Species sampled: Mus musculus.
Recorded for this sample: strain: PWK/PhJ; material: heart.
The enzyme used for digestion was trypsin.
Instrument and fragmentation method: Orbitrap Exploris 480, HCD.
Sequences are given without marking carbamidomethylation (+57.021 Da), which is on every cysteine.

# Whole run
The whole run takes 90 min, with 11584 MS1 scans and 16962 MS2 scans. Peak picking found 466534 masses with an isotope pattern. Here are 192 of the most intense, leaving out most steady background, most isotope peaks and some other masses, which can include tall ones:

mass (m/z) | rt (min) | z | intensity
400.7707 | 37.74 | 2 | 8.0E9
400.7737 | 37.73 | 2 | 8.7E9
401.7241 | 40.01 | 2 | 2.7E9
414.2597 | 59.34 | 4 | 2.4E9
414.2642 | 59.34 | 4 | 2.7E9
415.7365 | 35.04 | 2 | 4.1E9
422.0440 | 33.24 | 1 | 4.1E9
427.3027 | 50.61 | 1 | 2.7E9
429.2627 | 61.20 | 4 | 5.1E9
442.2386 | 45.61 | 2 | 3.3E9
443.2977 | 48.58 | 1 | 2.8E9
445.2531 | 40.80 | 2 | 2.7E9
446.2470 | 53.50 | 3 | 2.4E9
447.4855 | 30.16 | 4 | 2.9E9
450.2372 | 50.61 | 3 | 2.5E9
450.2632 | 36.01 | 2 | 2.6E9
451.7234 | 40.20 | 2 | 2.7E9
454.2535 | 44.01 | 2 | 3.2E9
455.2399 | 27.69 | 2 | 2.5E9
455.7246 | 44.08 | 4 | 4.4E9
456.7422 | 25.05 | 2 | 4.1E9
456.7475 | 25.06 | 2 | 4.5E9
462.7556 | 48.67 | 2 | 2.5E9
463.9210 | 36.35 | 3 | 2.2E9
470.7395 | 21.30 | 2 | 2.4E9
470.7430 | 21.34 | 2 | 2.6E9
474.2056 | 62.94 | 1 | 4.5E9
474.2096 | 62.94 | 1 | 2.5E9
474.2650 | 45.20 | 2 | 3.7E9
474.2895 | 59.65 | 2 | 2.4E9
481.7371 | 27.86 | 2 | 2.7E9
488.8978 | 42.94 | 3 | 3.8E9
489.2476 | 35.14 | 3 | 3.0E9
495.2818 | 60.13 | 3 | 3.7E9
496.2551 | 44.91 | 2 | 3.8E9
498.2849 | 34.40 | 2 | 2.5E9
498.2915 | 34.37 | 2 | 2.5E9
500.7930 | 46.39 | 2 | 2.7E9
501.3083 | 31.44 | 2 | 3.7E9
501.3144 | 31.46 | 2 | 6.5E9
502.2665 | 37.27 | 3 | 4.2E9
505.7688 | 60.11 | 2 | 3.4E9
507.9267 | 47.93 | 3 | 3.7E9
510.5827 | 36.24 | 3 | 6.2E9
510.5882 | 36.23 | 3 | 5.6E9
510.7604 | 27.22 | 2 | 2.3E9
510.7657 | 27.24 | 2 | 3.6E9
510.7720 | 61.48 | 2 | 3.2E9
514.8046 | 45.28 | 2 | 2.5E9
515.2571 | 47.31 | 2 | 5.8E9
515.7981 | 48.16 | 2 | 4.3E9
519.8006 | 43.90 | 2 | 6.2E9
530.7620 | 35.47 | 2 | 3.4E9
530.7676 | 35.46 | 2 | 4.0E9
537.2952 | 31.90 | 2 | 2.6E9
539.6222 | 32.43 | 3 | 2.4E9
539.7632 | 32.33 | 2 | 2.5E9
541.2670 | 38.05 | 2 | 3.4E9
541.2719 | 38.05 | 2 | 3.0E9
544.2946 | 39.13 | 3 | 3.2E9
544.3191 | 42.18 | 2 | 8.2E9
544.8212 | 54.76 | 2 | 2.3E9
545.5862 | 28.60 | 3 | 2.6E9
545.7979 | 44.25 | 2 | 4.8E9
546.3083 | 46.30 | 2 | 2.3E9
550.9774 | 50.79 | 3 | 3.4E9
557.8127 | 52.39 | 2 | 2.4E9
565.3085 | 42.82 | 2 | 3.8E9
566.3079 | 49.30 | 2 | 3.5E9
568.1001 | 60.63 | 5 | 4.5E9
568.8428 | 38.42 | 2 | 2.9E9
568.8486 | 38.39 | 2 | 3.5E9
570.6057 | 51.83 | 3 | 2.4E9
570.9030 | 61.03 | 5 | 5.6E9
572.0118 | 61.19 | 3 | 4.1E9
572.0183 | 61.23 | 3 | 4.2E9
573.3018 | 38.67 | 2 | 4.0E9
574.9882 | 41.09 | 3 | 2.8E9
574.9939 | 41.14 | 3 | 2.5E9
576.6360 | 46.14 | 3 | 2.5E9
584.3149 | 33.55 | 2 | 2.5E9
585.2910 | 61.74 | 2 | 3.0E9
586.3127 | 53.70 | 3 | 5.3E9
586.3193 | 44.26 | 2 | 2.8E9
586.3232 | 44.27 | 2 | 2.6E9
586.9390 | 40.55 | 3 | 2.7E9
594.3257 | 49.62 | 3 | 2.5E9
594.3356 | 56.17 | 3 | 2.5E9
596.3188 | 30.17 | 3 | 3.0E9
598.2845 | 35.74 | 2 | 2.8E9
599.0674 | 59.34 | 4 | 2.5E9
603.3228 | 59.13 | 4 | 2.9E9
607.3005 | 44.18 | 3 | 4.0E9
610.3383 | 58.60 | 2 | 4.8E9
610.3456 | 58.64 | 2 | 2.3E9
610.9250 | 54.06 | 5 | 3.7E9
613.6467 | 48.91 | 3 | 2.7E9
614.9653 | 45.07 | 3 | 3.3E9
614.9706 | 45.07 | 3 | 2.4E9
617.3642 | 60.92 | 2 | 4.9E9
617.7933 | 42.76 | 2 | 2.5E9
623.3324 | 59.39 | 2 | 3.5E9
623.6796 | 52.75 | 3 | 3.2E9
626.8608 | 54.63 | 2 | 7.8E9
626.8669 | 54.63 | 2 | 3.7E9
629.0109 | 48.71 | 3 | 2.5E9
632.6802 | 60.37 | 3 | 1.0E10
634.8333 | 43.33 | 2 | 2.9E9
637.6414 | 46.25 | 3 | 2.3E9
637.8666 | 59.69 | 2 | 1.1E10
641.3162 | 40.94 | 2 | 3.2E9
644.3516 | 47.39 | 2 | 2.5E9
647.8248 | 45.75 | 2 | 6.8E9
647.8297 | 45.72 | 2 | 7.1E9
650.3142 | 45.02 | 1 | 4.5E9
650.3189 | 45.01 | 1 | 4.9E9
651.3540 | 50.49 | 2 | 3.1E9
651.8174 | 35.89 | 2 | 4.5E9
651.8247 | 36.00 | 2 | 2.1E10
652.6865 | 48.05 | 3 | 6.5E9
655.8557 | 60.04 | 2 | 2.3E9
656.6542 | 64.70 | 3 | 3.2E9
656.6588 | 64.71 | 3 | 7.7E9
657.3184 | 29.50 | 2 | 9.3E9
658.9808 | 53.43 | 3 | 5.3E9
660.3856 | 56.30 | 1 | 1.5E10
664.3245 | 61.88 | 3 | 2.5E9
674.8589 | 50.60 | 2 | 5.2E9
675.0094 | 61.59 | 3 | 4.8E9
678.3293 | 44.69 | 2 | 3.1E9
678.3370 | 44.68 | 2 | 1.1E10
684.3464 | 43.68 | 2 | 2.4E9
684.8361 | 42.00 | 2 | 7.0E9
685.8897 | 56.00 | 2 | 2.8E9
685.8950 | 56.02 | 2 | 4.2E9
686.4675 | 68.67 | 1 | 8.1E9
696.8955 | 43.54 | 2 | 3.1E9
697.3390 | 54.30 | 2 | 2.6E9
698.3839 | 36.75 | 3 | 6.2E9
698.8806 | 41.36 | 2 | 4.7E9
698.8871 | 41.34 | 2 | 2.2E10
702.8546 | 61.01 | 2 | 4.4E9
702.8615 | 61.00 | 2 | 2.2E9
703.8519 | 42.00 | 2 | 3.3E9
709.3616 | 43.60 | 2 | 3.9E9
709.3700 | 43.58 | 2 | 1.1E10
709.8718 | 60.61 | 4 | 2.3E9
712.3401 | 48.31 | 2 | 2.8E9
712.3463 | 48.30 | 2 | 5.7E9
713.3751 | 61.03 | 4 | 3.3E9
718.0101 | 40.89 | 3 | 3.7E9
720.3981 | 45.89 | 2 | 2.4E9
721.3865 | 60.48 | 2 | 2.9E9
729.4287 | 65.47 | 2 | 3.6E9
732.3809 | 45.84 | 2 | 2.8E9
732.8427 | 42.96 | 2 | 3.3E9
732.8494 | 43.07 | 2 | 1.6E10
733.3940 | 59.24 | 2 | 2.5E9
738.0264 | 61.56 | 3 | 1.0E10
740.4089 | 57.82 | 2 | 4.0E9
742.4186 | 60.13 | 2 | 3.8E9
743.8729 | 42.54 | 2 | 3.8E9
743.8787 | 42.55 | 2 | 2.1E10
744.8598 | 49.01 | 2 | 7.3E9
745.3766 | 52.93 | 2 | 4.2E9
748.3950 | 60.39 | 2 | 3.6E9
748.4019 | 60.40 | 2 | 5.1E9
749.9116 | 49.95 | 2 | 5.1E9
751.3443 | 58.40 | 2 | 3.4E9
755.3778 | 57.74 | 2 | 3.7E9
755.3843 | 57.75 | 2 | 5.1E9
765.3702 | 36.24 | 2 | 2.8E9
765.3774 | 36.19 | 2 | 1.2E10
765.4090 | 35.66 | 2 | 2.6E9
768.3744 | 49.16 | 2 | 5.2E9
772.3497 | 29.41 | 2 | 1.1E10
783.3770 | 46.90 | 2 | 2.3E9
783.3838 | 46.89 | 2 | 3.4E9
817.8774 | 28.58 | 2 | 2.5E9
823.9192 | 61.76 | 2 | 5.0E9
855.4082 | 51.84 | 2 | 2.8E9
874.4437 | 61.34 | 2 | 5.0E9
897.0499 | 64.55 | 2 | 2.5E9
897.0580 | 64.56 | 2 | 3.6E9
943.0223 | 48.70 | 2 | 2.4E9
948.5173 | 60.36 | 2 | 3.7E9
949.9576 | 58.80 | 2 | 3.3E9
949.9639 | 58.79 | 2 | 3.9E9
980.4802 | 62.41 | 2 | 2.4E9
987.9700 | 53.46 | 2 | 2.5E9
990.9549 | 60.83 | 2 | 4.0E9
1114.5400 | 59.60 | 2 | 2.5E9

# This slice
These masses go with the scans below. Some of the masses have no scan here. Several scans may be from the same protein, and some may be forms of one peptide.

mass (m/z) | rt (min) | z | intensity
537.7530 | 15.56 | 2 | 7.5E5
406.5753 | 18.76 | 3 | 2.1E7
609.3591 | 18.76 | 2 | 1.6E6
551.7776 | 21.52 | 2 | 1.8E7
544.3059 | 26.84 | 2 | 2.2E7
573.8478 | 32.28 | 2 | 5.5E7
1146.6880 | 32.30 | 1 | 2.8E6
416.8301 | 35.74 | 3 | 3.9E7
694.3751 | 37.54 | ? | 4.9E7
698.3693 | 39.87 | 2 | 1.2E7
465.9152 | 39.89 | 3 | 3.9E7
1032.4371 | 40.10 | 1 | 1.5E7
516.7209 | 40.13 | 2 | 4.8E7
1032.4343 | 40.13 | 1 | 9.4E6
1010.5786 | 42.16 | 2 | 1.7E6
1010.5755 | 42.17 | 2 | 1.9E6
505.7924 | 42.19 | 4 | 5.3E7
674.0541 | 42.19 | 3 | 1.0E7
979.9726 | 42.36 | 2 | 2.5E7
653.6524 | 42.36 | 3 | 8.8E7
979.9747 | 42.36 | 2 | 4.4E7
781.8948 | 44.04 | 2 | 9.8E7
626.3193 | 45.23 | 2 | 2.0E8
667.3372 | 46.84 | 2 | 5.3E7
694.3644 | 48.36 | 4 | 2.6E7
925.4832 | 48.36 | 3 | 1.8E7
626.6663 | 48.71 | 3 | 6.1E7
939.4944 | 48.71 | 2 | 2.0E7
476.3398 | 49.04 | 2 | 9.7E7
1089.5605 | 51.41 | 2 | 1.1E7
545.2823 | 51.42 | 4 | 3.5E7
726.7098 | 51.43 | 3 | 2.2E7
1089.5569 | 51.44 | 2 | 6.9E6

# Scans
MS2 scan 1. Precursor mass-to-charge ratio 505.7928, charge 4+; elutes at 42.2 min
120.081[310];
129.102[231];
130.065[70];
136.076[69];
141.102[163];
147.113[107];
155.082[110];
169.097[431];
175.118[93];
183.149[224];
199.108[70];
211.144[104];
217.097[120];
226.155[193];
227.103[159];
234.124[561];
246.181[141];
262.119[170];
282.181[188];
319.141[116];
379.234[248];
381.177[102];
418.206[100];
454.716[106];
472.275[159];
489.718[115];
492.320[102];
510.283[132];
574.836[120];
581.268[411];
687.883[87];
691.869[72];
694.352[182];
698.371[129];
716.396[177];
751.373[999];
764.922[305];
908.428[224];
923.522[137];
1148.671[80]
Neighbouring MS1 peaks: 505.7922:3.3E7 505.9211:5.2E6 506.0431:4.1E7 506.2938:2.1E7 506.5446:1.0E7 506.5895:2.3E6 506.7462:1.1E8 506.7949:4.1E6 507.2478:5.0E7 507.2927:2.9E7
Peaks accounted for:
y(1)-H2O: 129.102
a(2): 141.102
y(1): 147.113
b(2): 169.097
y(2): 246.181
b(3): 282.181
b(4): 379.234
internal-PGPE: 381.177
y(4): 472.275
b(5): 492.320
y(14)+++: 510.283
y(10)++: 574.836
y(12)++: 687.883
y(6): 698.371
y(13)++: 716.396
y(14)++: 764.922
y(8): 923.522
y(10): 1148.671
Leading candidate: PAIPLPGPEPKPKPEPEVK
Certainty: 99%
Source protein: Titin (Ttn, A2ASS6)

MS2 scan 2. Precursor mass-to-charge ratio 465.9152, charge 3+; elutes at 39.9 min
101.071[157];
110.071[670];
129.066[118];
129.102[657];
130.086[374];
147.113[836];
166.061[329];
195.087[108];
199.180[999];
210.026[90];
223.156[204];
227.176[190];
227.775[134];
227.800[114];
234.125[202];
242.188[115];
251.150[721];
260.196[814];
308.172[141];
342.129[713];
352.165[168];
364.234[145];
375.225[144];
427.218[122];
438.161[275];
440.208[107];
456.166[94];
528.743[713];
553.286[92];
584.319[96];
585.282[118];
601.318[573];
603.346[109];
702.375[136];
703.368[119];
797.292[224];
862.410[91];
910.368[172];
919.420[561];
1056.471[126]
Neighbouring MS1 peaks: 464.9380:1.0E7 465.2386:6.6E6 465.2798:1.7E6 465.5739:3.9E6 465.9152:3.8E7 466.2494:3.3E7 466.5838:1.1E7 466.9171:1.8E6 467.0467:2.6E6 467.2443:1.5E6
Peaks accounted for:
imm. H: 110.071
y(1)-H2O: 129.102
y(1)-NH3: 130.086
y(1): 147.113
internal-HG: 195.087
a(2): 199.180
internal-IH-CO: 223.156
b(2): 227.176
y(2)-H2O: 242.188
internal-IH: 251.150
y(2): 260.196
internal-IHG: 308.172
internal-PED: 342.129
internal-IIH: 364.234
y(3): 375.225
internal-HGCT: 456.166
y(9)++: 528.743
y(10)++: 585.282
y(5): 601.318
y(6): 702.375
y(7): 862.410
y(8): 919.420
y(9): 1056.471
Leading candidate: LIIHGCTPEDIK
Certainty: 99%
Source protein: Titin (Ttn, A2ASS6)

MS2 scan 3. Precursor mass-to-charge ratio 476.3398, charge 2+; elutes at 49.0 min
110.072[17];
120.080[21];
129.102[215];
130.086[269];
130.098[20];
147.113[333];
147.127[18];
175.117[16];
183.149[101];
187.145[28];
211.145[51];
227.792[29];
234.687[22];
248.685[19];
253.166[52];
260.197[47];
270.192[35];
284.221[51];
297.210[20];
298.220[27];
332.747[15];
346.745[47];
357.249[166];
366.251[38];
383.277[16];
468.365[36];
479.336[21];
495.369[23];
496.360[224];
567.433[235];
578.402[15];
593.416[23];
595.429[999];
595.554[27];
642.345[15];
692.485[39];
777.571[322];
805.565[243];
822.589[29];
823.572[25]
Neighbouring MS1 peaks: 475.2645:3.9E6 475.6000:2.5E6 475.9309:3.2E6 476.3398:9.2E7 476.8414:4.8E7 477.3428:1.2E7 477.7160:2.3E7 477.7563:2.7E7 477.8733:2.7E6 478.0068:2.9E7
Peaks accounted for:
y(1)-H2O: 129.102
y(1)-NH3: 130.086
y(1): 147.113
internal-PL-CO: 183.149
internal-PL: 211.145
b(4)++: 248.685
b(2)-NH3: 253.166
y(2): 260.197
b(2): 270.192
b(5)++: 298.220
b(6)++: 346.745
y(3): 357.249
b(3)-NH3: 366.251
b(3): 383.277
a(4): 468.365
b(4)-NH3: 479.336
b(4): 496.360
a(5): 567.433
b(5)-NH3: 578.402
b(5): 595.429
b(6): 692.485
a(7): 777.571
b(7): 805.565
Leading candidate: LRIIVPLK
Certainty: 99%
Source protein: Titin (Ttn, A2ASS6)

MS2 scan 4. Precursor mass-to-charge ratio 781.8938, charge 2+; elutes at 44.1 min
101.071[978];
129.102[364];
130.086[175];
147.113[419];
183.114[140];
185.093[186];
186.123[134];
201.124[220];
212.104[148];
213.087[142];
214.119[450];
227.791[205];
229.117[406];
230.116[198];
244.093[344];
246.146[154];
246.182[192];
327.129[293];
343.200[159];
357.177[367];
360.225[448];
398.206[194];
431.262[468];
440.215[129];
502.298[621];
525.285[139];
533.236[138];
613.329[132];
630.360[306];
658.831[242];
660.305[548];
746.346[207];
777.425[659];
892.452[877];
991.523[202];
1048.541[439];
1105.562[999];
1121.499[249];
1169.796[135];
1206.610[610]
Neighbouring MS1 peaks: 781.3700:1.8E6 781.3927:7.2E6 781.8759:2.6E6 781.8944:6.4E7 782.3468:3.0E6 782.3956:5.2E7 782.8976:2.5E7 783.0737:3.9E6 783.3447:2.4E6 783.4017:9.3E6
Peaks accounted for:
imm. Q: 101.071
y(1)-H2O: 129.102
y(1)-NH3: 130.086
y(1): 147.113
internal-NV-CO: 186.123
a(2): 201.124
internal-QT-H2O: 212.104
internal-NV: 214.119
b(2): 229.117
internal-QT: 230.116
internal-DQ: 244.093
y(2): 246.182
y(3)-NH3: 343.200
b(3): 357.177
y(3): 360.225
y(4): 431.262
b(4)-H2O: 440.215
y(5): 502.298
y(6)-NH3: 613.329
y(6): 630.360
y(13)-H2O++: 658.831
y(7): 777.425
y(8): 892.452
y(9): 991.523
y(10): 1048.541
y(11): 1105.562
y(12): 1206.610
Leading candidate: LDQTGGVDFQAANVK
Certainty: 99%
Source protein: Titin (Ttn, A2ASS6)

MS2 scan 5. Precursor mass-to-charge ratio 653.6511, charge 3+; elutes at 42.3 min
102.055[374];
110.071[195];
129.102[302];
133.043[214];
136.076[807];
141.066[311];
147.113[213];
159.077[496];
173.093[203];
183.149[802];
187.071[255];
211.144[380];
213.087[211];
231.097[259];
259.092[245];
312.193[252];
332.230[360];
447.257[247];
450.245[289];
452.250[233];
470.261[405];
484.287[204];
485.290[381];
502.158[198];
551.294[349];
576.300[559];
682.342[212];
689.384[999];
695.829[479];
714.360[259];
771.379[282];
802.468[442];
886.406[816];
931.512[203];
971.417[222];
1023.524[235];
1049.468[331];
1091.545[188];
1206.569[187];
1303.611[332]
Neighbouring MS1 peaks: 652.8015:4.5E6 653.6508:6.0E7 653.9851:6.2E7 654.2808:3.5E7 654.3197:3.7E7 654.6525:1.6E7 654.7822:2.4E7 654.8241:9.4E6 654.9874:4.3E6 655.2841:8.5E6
Peaks accounted for:
imm. E: 102.055
y(1)-H2O: 129.102
imm. C(cam): 133.043
y(1): 147.113
a(2): 159.077
b(2): 187.071
internal-PLT: 312.193
y(3): 332.230
y(4): 447.257
internal-PLTAS: 470.261
internal-PDCE: 502.158
y(5): 576.300
y(6): 689.384
y(12)++: 695.829
y(7): 802.468
y(8): 931.512
y(9): 1091.545
y(10): 1206.569
y(11): 1303.611
Leading candidate: GEPLTASPDCEIIEDGKK
Certainty: 99%
Source protein: Titin (Ttn, A2ASS6)

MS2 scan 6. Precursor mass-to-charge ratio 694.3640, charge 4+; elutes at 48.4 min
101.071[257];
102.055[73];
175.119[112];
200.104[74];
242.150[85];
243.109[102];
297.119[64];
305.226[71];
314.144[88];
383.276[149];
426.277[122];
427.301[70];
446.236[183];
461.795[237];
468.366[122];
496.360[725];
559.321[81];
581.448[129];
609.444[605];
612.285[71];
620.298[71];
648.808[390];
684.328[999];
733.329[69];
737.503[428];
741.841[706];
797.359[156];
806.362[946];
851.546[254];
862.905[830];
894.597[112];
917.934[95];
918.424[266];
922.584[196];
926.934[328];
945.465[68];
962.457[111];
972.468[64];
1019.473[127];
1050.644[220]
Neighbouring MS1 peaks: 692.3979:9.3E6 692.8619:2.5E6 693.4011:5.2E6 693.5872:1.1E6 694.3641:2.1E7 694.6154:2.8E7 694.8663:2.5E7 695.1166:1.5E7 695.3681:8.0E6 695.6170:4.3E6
Peaks accounted for:
imm. Q: 101.071
imm. E: 102.055
y(1): 175.119
internal-AQ: 200.104
internal-IQ: 242.150
internal-QN: 243.109
b(5)++: 305.226
internal-QNA: 314.144
b(3): 383.276
b(7)++: 426.277
y(4): 446.236
b(8)++: 461.795
a(4): 468.366
b(4): 496.360
y(5): 559.321
a(5): 581.448
b(5): 609.444
y(10)++: 620.298
y(11)++: 648.808
y(12)++: 684.328
y(13)-NH3++: 733.329
b(6): 737.503
y(13)++: 741.841
y(14)-H2O++: 797.359
y(14)++: 806.362
b(7): 851.546
y(15)++: 862.905
y(16)-H2O++: 917.934
y(16)-NH3++: 918.424
b(8): 922.584
y(16)++: 926.934
y(17)++: 962.457
y(8)-NH3: 972.468
y(18)++: 1019.473
b(9): 1050.644
Leading candidate: RILIIQNAQLEDAGSYNCRLPSSR
Certainty: 99%
Source protein: Titin (Ttn, A2ASS6)

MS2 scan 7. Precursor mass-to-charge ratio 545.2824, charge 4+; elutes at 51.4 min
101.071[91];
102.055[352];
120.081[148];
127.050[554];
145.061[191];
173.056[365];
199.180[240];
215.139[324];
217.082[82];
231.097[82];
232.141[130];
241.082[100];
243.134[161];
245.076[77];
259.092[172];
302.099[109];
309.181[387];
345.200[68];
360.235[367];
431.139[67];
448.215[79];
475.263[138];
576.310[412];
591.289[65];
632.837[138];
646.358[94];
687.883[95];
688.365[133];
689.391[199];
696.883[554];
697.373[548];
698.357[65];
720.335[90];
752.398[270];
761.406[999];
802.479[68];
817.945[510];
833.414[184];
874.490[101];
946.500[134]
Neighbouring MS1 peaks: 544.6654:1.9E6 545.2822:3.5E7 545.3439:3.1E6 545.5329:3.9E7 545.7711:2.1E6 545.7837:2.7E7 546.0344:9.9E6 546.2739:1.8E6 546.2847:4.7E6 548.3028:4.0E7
Peaks accounted for:
imm. E: 102.055
imm. F: 120.081
a(2): 145.061
b(2): 173.056
internal-LT: 215.139
internal-TD: 217.082
internal-ET: 231.097
internal-EE-H2O: 241.082
internal-EI: 243.134
internal-DE: 245.076
internal-EE: 259.092
b(3): 302.099
y(6)++: 345.200
y(3): 360.235
b(4): 431.139
y(4): 475.263
y(5): 576.310
y(11)++: 646.358
y(12)-H2O++: 687.883
y(12)-NH3++: 688.365
y(6): 689.391
y(12)++: 696.883
y(13)-H2O++: 752.398
y(13)++: 761.406
y(7): 802.479
y(14)++: 817.945
y(15)++: 874.490
Leading candidate: GDEEIIETGRFEILTDGRK
Certainty: 99%
Source protein: Titin (Ttn, A2ASS6)

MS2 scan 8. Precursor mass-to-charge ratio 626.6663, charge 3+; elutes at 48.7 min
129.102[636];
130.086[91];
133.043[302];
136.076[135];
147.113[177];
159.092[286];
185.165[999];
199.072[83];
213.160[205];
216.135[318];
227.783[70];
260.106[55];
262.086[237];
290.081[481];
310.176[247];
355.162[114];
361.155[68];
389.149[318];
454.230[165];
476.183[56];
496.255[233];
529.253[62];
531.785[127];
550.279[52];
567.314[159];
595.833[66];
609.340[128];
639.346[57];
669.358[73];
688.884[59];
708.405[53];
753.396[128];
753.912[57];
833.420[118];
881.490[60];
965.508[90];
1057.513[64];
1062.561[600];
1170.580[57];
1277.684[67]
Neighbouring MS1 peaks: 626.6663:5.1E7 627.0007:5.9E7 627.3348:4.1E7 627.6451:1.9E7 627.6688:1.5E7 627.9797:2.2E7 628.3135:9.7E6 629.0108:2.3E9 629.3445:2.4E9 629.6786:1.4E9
Peaks accounted for:
y(1)-H2O: 129.102
y(1)-NH3: 130.086
imm. C(cam): 133.043
imm. Y: 136.076
y(1): 147.113
imm. W: 159.092
a(2): 185.165
b(2): 213.160
internal-SK: 216.135
internal-VC: 260.106
internal-CE-CO: 262.086
internal-CE: 290.081
y(2): 310.176
internal-PGAE: 355.162
internal-VCE: 389.149
internal-PGAEV: 454.230
internal-CEVS: 476.183
y(3): 496.255
y(9)++: 531.785
internal-PGAEVI: 567.314
y(10)++: 595.833
y(4): 609.340
y(11)++: 639.346
y(12)++: 688.884
y(5): 708.405
y(13)++: 753.396
y(14)++: 833.420
y(8): 965.508
y(9): 1062.561
b(11): 1170.580
y(11): 1277.684
Leading candidate: LVCEVSKPGAEVIWYK
Certainty: 99%
Source protein: Titin (Ttn, A2ASS6)

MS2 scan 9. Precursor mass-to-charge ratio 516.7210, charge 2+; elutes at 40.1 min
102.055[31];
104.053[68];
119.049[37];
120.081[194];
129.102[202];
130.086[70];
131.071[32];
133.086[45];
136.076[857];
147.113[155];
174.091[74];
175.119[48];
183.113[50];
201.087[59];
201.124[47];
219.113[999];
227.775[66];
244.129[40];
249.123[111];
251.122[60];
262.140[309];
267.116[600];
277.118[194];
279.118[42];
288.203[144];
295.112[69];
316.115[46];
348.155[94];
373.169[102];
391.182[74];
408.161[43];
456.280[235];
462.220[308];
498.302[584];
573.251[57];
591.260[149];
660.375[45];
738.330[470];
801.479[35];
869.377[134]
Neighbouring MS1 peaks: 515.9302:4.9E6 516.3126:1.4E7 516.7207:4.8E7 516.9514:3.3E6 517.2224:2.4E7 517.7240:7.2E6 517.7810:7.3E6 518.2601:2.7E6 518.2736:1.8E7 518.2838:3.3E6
Peaks accounted for:
imm. E: 102.055
imm. M: 104.053
imm. F: 120.081
y(1)-H2O: 129.102
y(1)-NH3: 130.086
imm. Y: 136.076
y(1): 147.113
internal-EA: 201.087
y(2)-H2O: 244.129
internal-FE-CO: 249.123
internal-MF-CO: 251.122
y(2): 262.140
a(2): 267.116
internal-FE: 277.118
internal-MF: 279.118
b(2): 295.112
internal-AED: 316.115
internal-FEA: 348.155
y(3)-H2O: 373.169
y(3): 391.182
internal-MFE: 408.161
y(4): 462.220
y(5)-H2O: 573.251
y(5): 591.260
y(6): 738.330
y(7): 869.377
Leading candidate: YMFEAEDK
Certainty: 99%
Source protein: Titin (Ttn, A2ASS6)

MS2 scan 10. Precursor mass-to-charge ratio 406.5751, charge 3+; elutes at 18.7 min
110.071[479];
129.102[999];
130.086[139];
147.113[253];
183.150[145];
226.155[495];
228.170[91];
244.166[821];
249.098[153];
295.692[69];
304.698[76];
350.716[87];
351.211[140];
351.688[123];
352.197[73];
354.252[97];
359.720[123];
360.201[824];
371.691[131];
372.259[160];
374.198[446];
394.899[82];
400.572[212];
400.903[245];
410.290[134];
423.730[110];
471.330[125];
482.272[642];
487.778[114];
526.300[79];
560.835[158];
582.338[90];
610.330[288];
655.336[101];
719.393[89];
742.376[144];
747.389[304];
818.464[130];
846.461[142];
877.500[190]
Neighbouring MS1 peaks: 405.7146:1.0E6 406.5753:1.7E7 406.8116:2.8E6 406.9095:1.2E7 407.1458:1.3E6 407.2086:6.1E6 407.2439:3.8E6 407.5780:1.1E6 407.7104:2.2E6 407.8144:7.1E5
Peaks accounted for:
imm. H: 110.071
y(1)-H2O: 129.102
y(1)-NH3: 130.086
y(1): 147.113
a(2): 183.150
y(2)-H2O: 226.155
internal-VK: 228.170
y(2): 244.166
y(5)++: 304.698
y(3)-H2O: 354.252
y(3): 372.259
b(6)++: 374.198
precursor-H2O+++: 400.572
precursor-NH3+++: 400.903
b(7)++: 423.730
y(4): 471.330
b(4): 482.272
b(8)++: 487.778
y(9)++: 560.835
a(5): 582.338
b(5): 610.330
a(6): 719.393
b(6): 747.389
a(7): 818.464
b(7): 846.461
Leading candidate: PIRDQHVKPK
Certainty: 99%
Source protein: Titin (Ttn, A2ASS6)

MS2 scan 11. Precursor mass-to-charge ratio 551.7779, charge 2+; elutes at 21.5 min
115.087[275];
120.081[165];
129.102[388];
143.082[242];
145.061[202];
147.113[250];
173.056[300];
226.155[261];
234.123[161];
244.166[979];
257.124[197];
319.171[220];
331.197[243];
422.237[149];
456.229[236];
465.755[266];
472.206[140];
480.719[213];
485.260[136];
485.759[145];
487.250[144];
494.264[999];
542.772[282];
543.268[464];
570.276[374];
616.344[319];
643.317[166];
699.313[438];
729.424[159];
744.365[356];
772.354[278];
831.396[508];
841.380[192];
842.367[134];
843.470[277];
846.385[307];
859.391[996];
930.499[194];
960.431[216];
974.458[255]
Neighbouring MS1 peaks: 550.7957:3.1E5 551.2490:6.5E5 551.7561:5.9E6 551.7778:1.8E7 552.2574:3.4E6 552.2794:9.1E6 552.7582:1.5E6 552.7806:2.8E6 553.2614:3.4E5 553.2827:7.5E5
Peaks accounted for:
y(1)-H2O: 129.102
a(2): 145.061
y(1): 147.113
b(2): 173.056
y(2)-H2O: 226.155
y(2): 244.166
y(3): 331.197
y(7)++: 422.237
y(8)++: 465.755
y(9)-H2O++: 485.260
y(9)-H2O++ 13C: 485.759
y(9)++: 494.264
precursor-H2O++: 542.772
precursor-NH3++: 543.268
y(5): 616.344
b(6): 643.317
y(6): 729.424
a(7): 744.365
b(7): 772.354
a(8): 831.396
b(8)-H2O: 841.380
b(8)-NH3: 842.367
y(7): 843.470
b(8): 859.391
y(8): 930.499
Leading candidate: DGSNIRESPK
Certainty: 99%
Source protein: Titin (Ttn, A2ASS6)
Looks chimeric with: AANFENHSGR (2+), giving b(2) 143.082, b(3) 257.124, y(3) 319.171, y(4) 456.229, y(5) 570.276, y(6) 699.313, y(7) 846.385, y(8) 960.431

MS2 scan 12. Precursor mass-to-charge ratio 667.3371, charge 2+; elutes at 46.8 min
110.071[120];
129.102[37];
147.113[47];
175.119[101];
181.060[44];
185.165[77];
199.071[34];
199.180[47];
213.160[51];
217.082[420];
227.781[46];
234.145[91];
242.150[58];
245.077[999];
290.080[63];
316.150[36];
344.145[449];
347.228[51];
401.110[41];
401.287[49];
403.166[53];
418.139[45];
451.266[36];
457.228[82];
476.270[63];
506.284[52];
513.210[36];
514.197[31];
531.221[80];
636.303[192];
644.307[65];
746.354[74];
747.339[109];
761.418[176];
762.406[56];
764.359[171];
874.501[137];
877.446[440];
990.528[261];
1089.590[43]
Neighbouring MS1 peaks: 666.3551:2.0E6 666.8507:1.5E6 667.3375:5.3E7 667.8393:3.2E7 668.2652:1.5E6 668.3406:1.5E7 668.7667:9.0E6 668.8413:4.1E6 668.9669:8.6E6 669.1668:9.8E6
Peaks accounted for:
y(1)-H2O: 129.102
y(1): 147.113
internal-VI-CO: 185.165
internal-VI: 213.160
a(2): 217.082
y(2): 234.145
internal-LQ: 242.150
b(2): 245.077
internal-CE: 290.080
a(3): 316.150
b(3): 344.145
y(3): 347.228
internal-CEI: 403.166
internal-QCE: 418.139
b(4): 457.228
y(4): 476.270
internal-LQCE: 531.221
y(5): 636.303
y(6)-H2O: 746.354
y(6)-NH3: 747.339
y(6): 764.359
y(7): 877.446
y(8): 990.528
y(9): 1089.590
Leading candidate: DEVILQCEISK
Certainty: 99%
Source protein: Titin (Ttn, A2ASS6)

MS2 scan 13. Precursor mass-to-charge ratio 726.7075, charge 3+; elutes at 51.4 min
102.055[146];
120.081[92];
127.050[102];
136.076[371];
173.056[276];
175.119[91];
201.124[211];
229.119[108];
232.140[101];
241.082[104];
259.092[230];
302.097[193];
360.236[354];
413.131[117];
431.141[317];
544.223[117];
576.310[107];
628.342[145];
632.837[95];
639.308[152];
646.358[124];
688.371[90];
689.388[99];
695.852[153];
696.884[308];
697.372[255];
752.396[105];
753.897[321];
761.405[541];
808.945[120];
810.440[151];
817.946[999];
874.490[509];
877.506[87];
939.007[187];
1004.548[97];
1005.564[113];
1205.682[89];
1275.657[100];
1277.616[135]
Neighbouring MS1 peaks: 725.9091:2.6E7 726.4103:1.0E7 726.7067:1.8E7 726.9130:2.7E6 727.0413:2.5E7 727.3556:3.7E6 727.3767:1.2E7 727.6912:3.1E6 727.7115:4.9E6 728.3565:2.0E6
The same neutral mass as scan 7, at another charge and at about the same time. Recurring here: that scan's y(3), y(5), y(6), y(11)++, y(12)++, y(13)++, y(14)++ and y(15)++.
Peaks accounted for:
imm. E: 102.055
imm. F: 120.081
b(2): 173.056
internal-EE-H2O: 241.082
internal-EE: 259.092
b(3): 302.097
y(3): 360.236
b(4)-H2O: 413.131
b(4): 431.141
b(5): 544.223
y(5): 576.310
y(11)++: 646.358
y(12)-NH3++: 688.371
y(6): 689.388
y(12)++: 696.884
y(13)-H2O++: 752.396
y(13)++: 761.405
y(14)-H2O++: 808.945
y(14)++: 817.946
y(15)++: 874.490
y(16)++: 939.007
Leading candidate: GDEEIIETGRFEILTDGRK
Certainty: 99%
Source protein: Titin (Ttn, A2ASS6)

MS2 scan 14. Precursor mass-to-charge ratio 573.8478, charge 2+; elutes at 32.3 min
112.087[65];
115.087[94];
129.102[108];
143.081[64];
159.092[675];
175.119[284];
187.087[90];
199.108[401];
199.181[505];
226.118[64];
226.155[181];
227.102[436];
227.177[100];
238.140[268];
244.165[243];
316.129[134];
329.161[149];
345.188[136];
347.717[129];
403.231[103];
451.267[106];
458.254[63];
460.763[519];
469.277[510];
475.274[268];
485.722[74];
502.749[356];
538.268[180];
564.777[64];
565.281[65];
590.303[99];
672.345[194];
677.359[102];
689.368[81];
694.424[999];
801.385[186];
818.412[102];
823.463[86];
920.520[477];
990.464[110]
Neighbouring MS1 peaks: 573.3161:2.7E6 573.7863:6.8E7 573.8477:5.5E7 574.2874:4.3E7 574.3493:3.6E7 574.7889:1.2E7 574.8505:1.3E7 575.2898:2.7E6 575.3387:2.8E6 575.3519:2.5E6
Peaks accounted for:
y(1)-H2O: 129.102
internal-PE-CO: 199.108
a(2): 199.181
internal-PQ: 226.118
y(2)-H2O: 226.155
internal-PE: 227.102
b(2): 227.177
y(2): 244.165
y(6)++: 347.717
y(7)-H2O++: 403.231
y(4)-H2O: 451.267
y(8)++: 460.763
y(4): 469.277
internal-PEPKPQ: 677.359
y(6): 694.424
y(7): 823.463
y(8): 920.520
Leading candidate: LLPEPKPQPK
Certainty: 99%
Source protein: Titin (Ttn, A2ASS6)
Looks chimeric with: AAWEVDSGRR (2+), giving b(2) 143.081, y(1) 175.119, b(3) 329.161, y(4) 475.274, y(5) 590.303, y(6) 689.368, y(7) 818.412

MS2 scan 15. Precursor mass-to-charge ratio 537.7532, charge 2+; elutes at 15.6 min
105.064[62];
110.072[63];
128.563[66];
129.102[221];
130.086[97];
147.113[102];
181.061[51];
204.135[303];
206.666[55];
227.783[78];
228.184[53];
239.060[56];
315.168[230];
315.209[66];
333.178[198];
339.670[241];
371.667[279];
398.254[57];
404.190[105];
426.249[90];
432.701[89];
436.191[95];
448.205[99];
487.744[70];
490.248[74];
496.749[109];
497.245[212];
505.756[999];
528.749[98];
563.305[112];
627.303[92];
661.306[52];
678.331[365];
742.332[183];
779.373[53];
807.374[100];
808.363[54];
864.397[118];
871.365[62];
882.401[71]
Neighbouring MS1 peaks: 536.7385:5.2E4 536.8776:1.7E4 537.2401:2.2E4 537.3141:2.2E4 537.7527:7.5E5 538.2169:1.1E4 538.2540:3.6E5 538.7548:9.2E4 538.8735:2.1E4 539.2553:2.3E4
Peaks accounted for:
imm. H: 110.072
y(1)-H2O: 129.102
y(1)-NH3: 130.086
y(1): 147.113
y(2): 204.135
a(2): 228.184
y(3)-H2O: 315.168
y(3): 333.178
b(6)++: 371.667
b(4)-CH4SO: 426.249
b(7)++: 436.191
y(4): 448.205
b(4): 490.248
precursor-CH4SO++: 505.756
precursor-H2O++: 528.749
b(5)-CH4SO: 563.305
b(5): 627.303
b(6)-CH4SO: 678.331
b(6): 742.332
b(7)-CH4SO: 807.374
b(8)-CH4SO: 864.397
b(7): 871.365
Leading candidate: RVSM[Oxidation]HDEGK
Certainty: 99%
Source protein: Titin (Ttn, A2ASS6)

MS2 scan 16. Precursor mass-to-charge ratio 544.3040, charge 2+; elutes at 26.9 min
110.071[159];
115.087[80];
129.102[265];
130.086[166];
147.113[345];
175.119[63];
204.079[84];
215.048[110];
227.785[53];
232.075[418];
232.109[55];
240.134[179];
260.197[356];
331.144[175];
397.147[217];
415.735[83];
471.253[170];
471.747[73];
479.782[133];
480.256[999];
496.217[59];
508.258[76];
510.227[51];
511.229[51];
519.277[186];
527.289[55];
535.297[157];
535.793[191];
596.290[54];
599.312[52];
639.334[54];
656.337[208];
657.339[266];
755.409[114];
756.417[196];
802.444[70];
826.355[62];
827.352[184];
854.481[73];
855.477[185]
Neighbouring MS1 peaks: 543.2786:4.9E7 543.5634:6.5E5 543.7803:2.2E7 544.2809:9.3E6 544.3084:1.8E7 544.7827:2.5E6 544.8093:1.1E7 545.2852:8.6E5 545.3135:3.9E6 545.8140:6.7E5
Peaks accounted for:
y(1)-H2O: 129.102
y(1)-NH3: 130.086
y(1): 147.113
b(7)++: 471.253
y(7)++: 479.782
precursor-H2O++: 535.297
precursor-NH3++: 535.793
b(5): 599.312
y(6): 802.444
Leading candidate: ERDVVWRK
Certainty: 95%
Source protein: Titin (Ttn, A2ASS6)
Looks chimeric with: ACVVHGSDLK (2+), giving b(2) 232.075, y(2) 260.197, b(3) 331.144, y(5) 519.277, y(6) 656.337, b(8) 826.355

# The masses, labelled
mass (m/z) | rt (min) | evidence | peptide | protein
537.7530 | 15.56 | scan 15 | RVSM[Oxidation]HDEGK | Ttn
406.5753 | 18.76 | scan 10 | PIRDQHVKPK | Ttn
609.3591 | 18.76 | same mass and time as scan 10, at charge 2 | PIRDQHVKPK | Ttn
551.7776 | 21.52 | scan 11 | DGSNIRESPK | Ttn
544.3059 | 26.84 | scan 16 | ERDVVWRK | Ttn
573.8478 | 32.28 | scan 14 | LLPEPKPQPK | Ttn
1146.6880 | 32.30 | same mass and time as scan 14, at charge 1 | LLPEPKPQPK | Ttn
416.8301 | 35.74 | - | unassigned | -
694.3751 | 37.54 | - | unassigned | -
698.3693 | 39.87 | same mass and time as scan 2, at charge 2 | LIIHGCTPEDIK | Ttn
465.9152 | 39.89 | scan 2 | LIIHGCTPEDIK | Ttn
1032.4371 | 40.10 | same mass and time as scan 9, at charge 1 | YMFEAEDK | Ttn
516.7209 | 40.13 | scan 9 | YMFEAEDK | Ttn
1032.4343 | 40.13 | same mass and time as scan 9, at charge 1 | YMFEAEDK | Ttn
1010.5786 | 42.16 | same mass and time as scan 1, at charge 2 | PAIPLPGPEPKPKPEPEVK | Ttn
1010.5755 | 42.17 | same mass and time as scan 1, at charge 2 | PAIPLPGPEPKPKPEPEVK | Ttn
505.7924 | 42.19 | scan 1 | PAIPLPGPEPKPKPEPEVK | Ttn
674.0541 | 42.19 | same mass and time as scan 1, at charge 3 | PAIPLPGPEPKPKPEPEVK | Ttn
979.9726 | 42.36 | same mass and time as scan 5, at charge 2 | GEPLTASPDCEIIEDGKK | Ttn
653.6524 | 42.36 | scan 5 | GEPLTASPDCEIIEDGKK | Ttn
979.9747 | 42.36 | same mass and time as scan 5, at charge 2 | GEPLTASPDCEIIEDGKK | Ttn
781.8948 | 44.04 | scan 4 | LDQTGGVDFQAANVK | Ttn
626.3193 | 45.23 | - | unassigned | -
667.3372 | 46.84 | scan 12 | DEVILQCEISK | Ttn
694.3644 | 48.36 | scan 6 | RILIIQNAQLEDAGSYNCRLPSSR | Ttn
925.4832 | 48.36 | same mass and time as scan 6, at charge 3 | RILIIQNAQLEDAGSYNCRLPSSR | Ttn
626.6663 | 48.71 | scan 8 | LVCEVSKPGAEVIWYK | Ttn
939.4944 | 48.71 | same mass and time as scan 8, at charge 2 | LVCEVSKPGAEVIWYK | Ttn
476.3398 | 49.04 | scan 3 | LRIIVPLK | Ttn
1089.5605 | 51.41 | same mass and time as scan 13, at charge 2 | GDEEIIETGRFEILTDGRK | Ttn
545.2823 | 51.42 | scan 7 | GDEEIIETGRFEILTDGRK | Ttn
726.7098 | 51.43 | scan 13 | GDEEIIETGRFEILTDGRK | Ttn
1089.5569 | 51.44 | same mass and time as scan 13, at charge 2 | GDEEIIETGRFEILTDGRK | Ttn

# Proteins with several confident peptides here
- Scans 1, 2, 3, 4, 5, 6, 7, 8, 9, 10, 11, 12, 13, 14, 15 and 16: 15 peptides of Titin (Ttn, A2ASS6). These scans cover residues 12726-12735, 12802-12820, 12943-12952, 13028-13035, 13100-13109, 13576-13593, 13698-13705, 13762-13770, 13822-13832, 13959-13973, 14130-14141, 14271-14329 and 14429-14436 of its 35213 residues.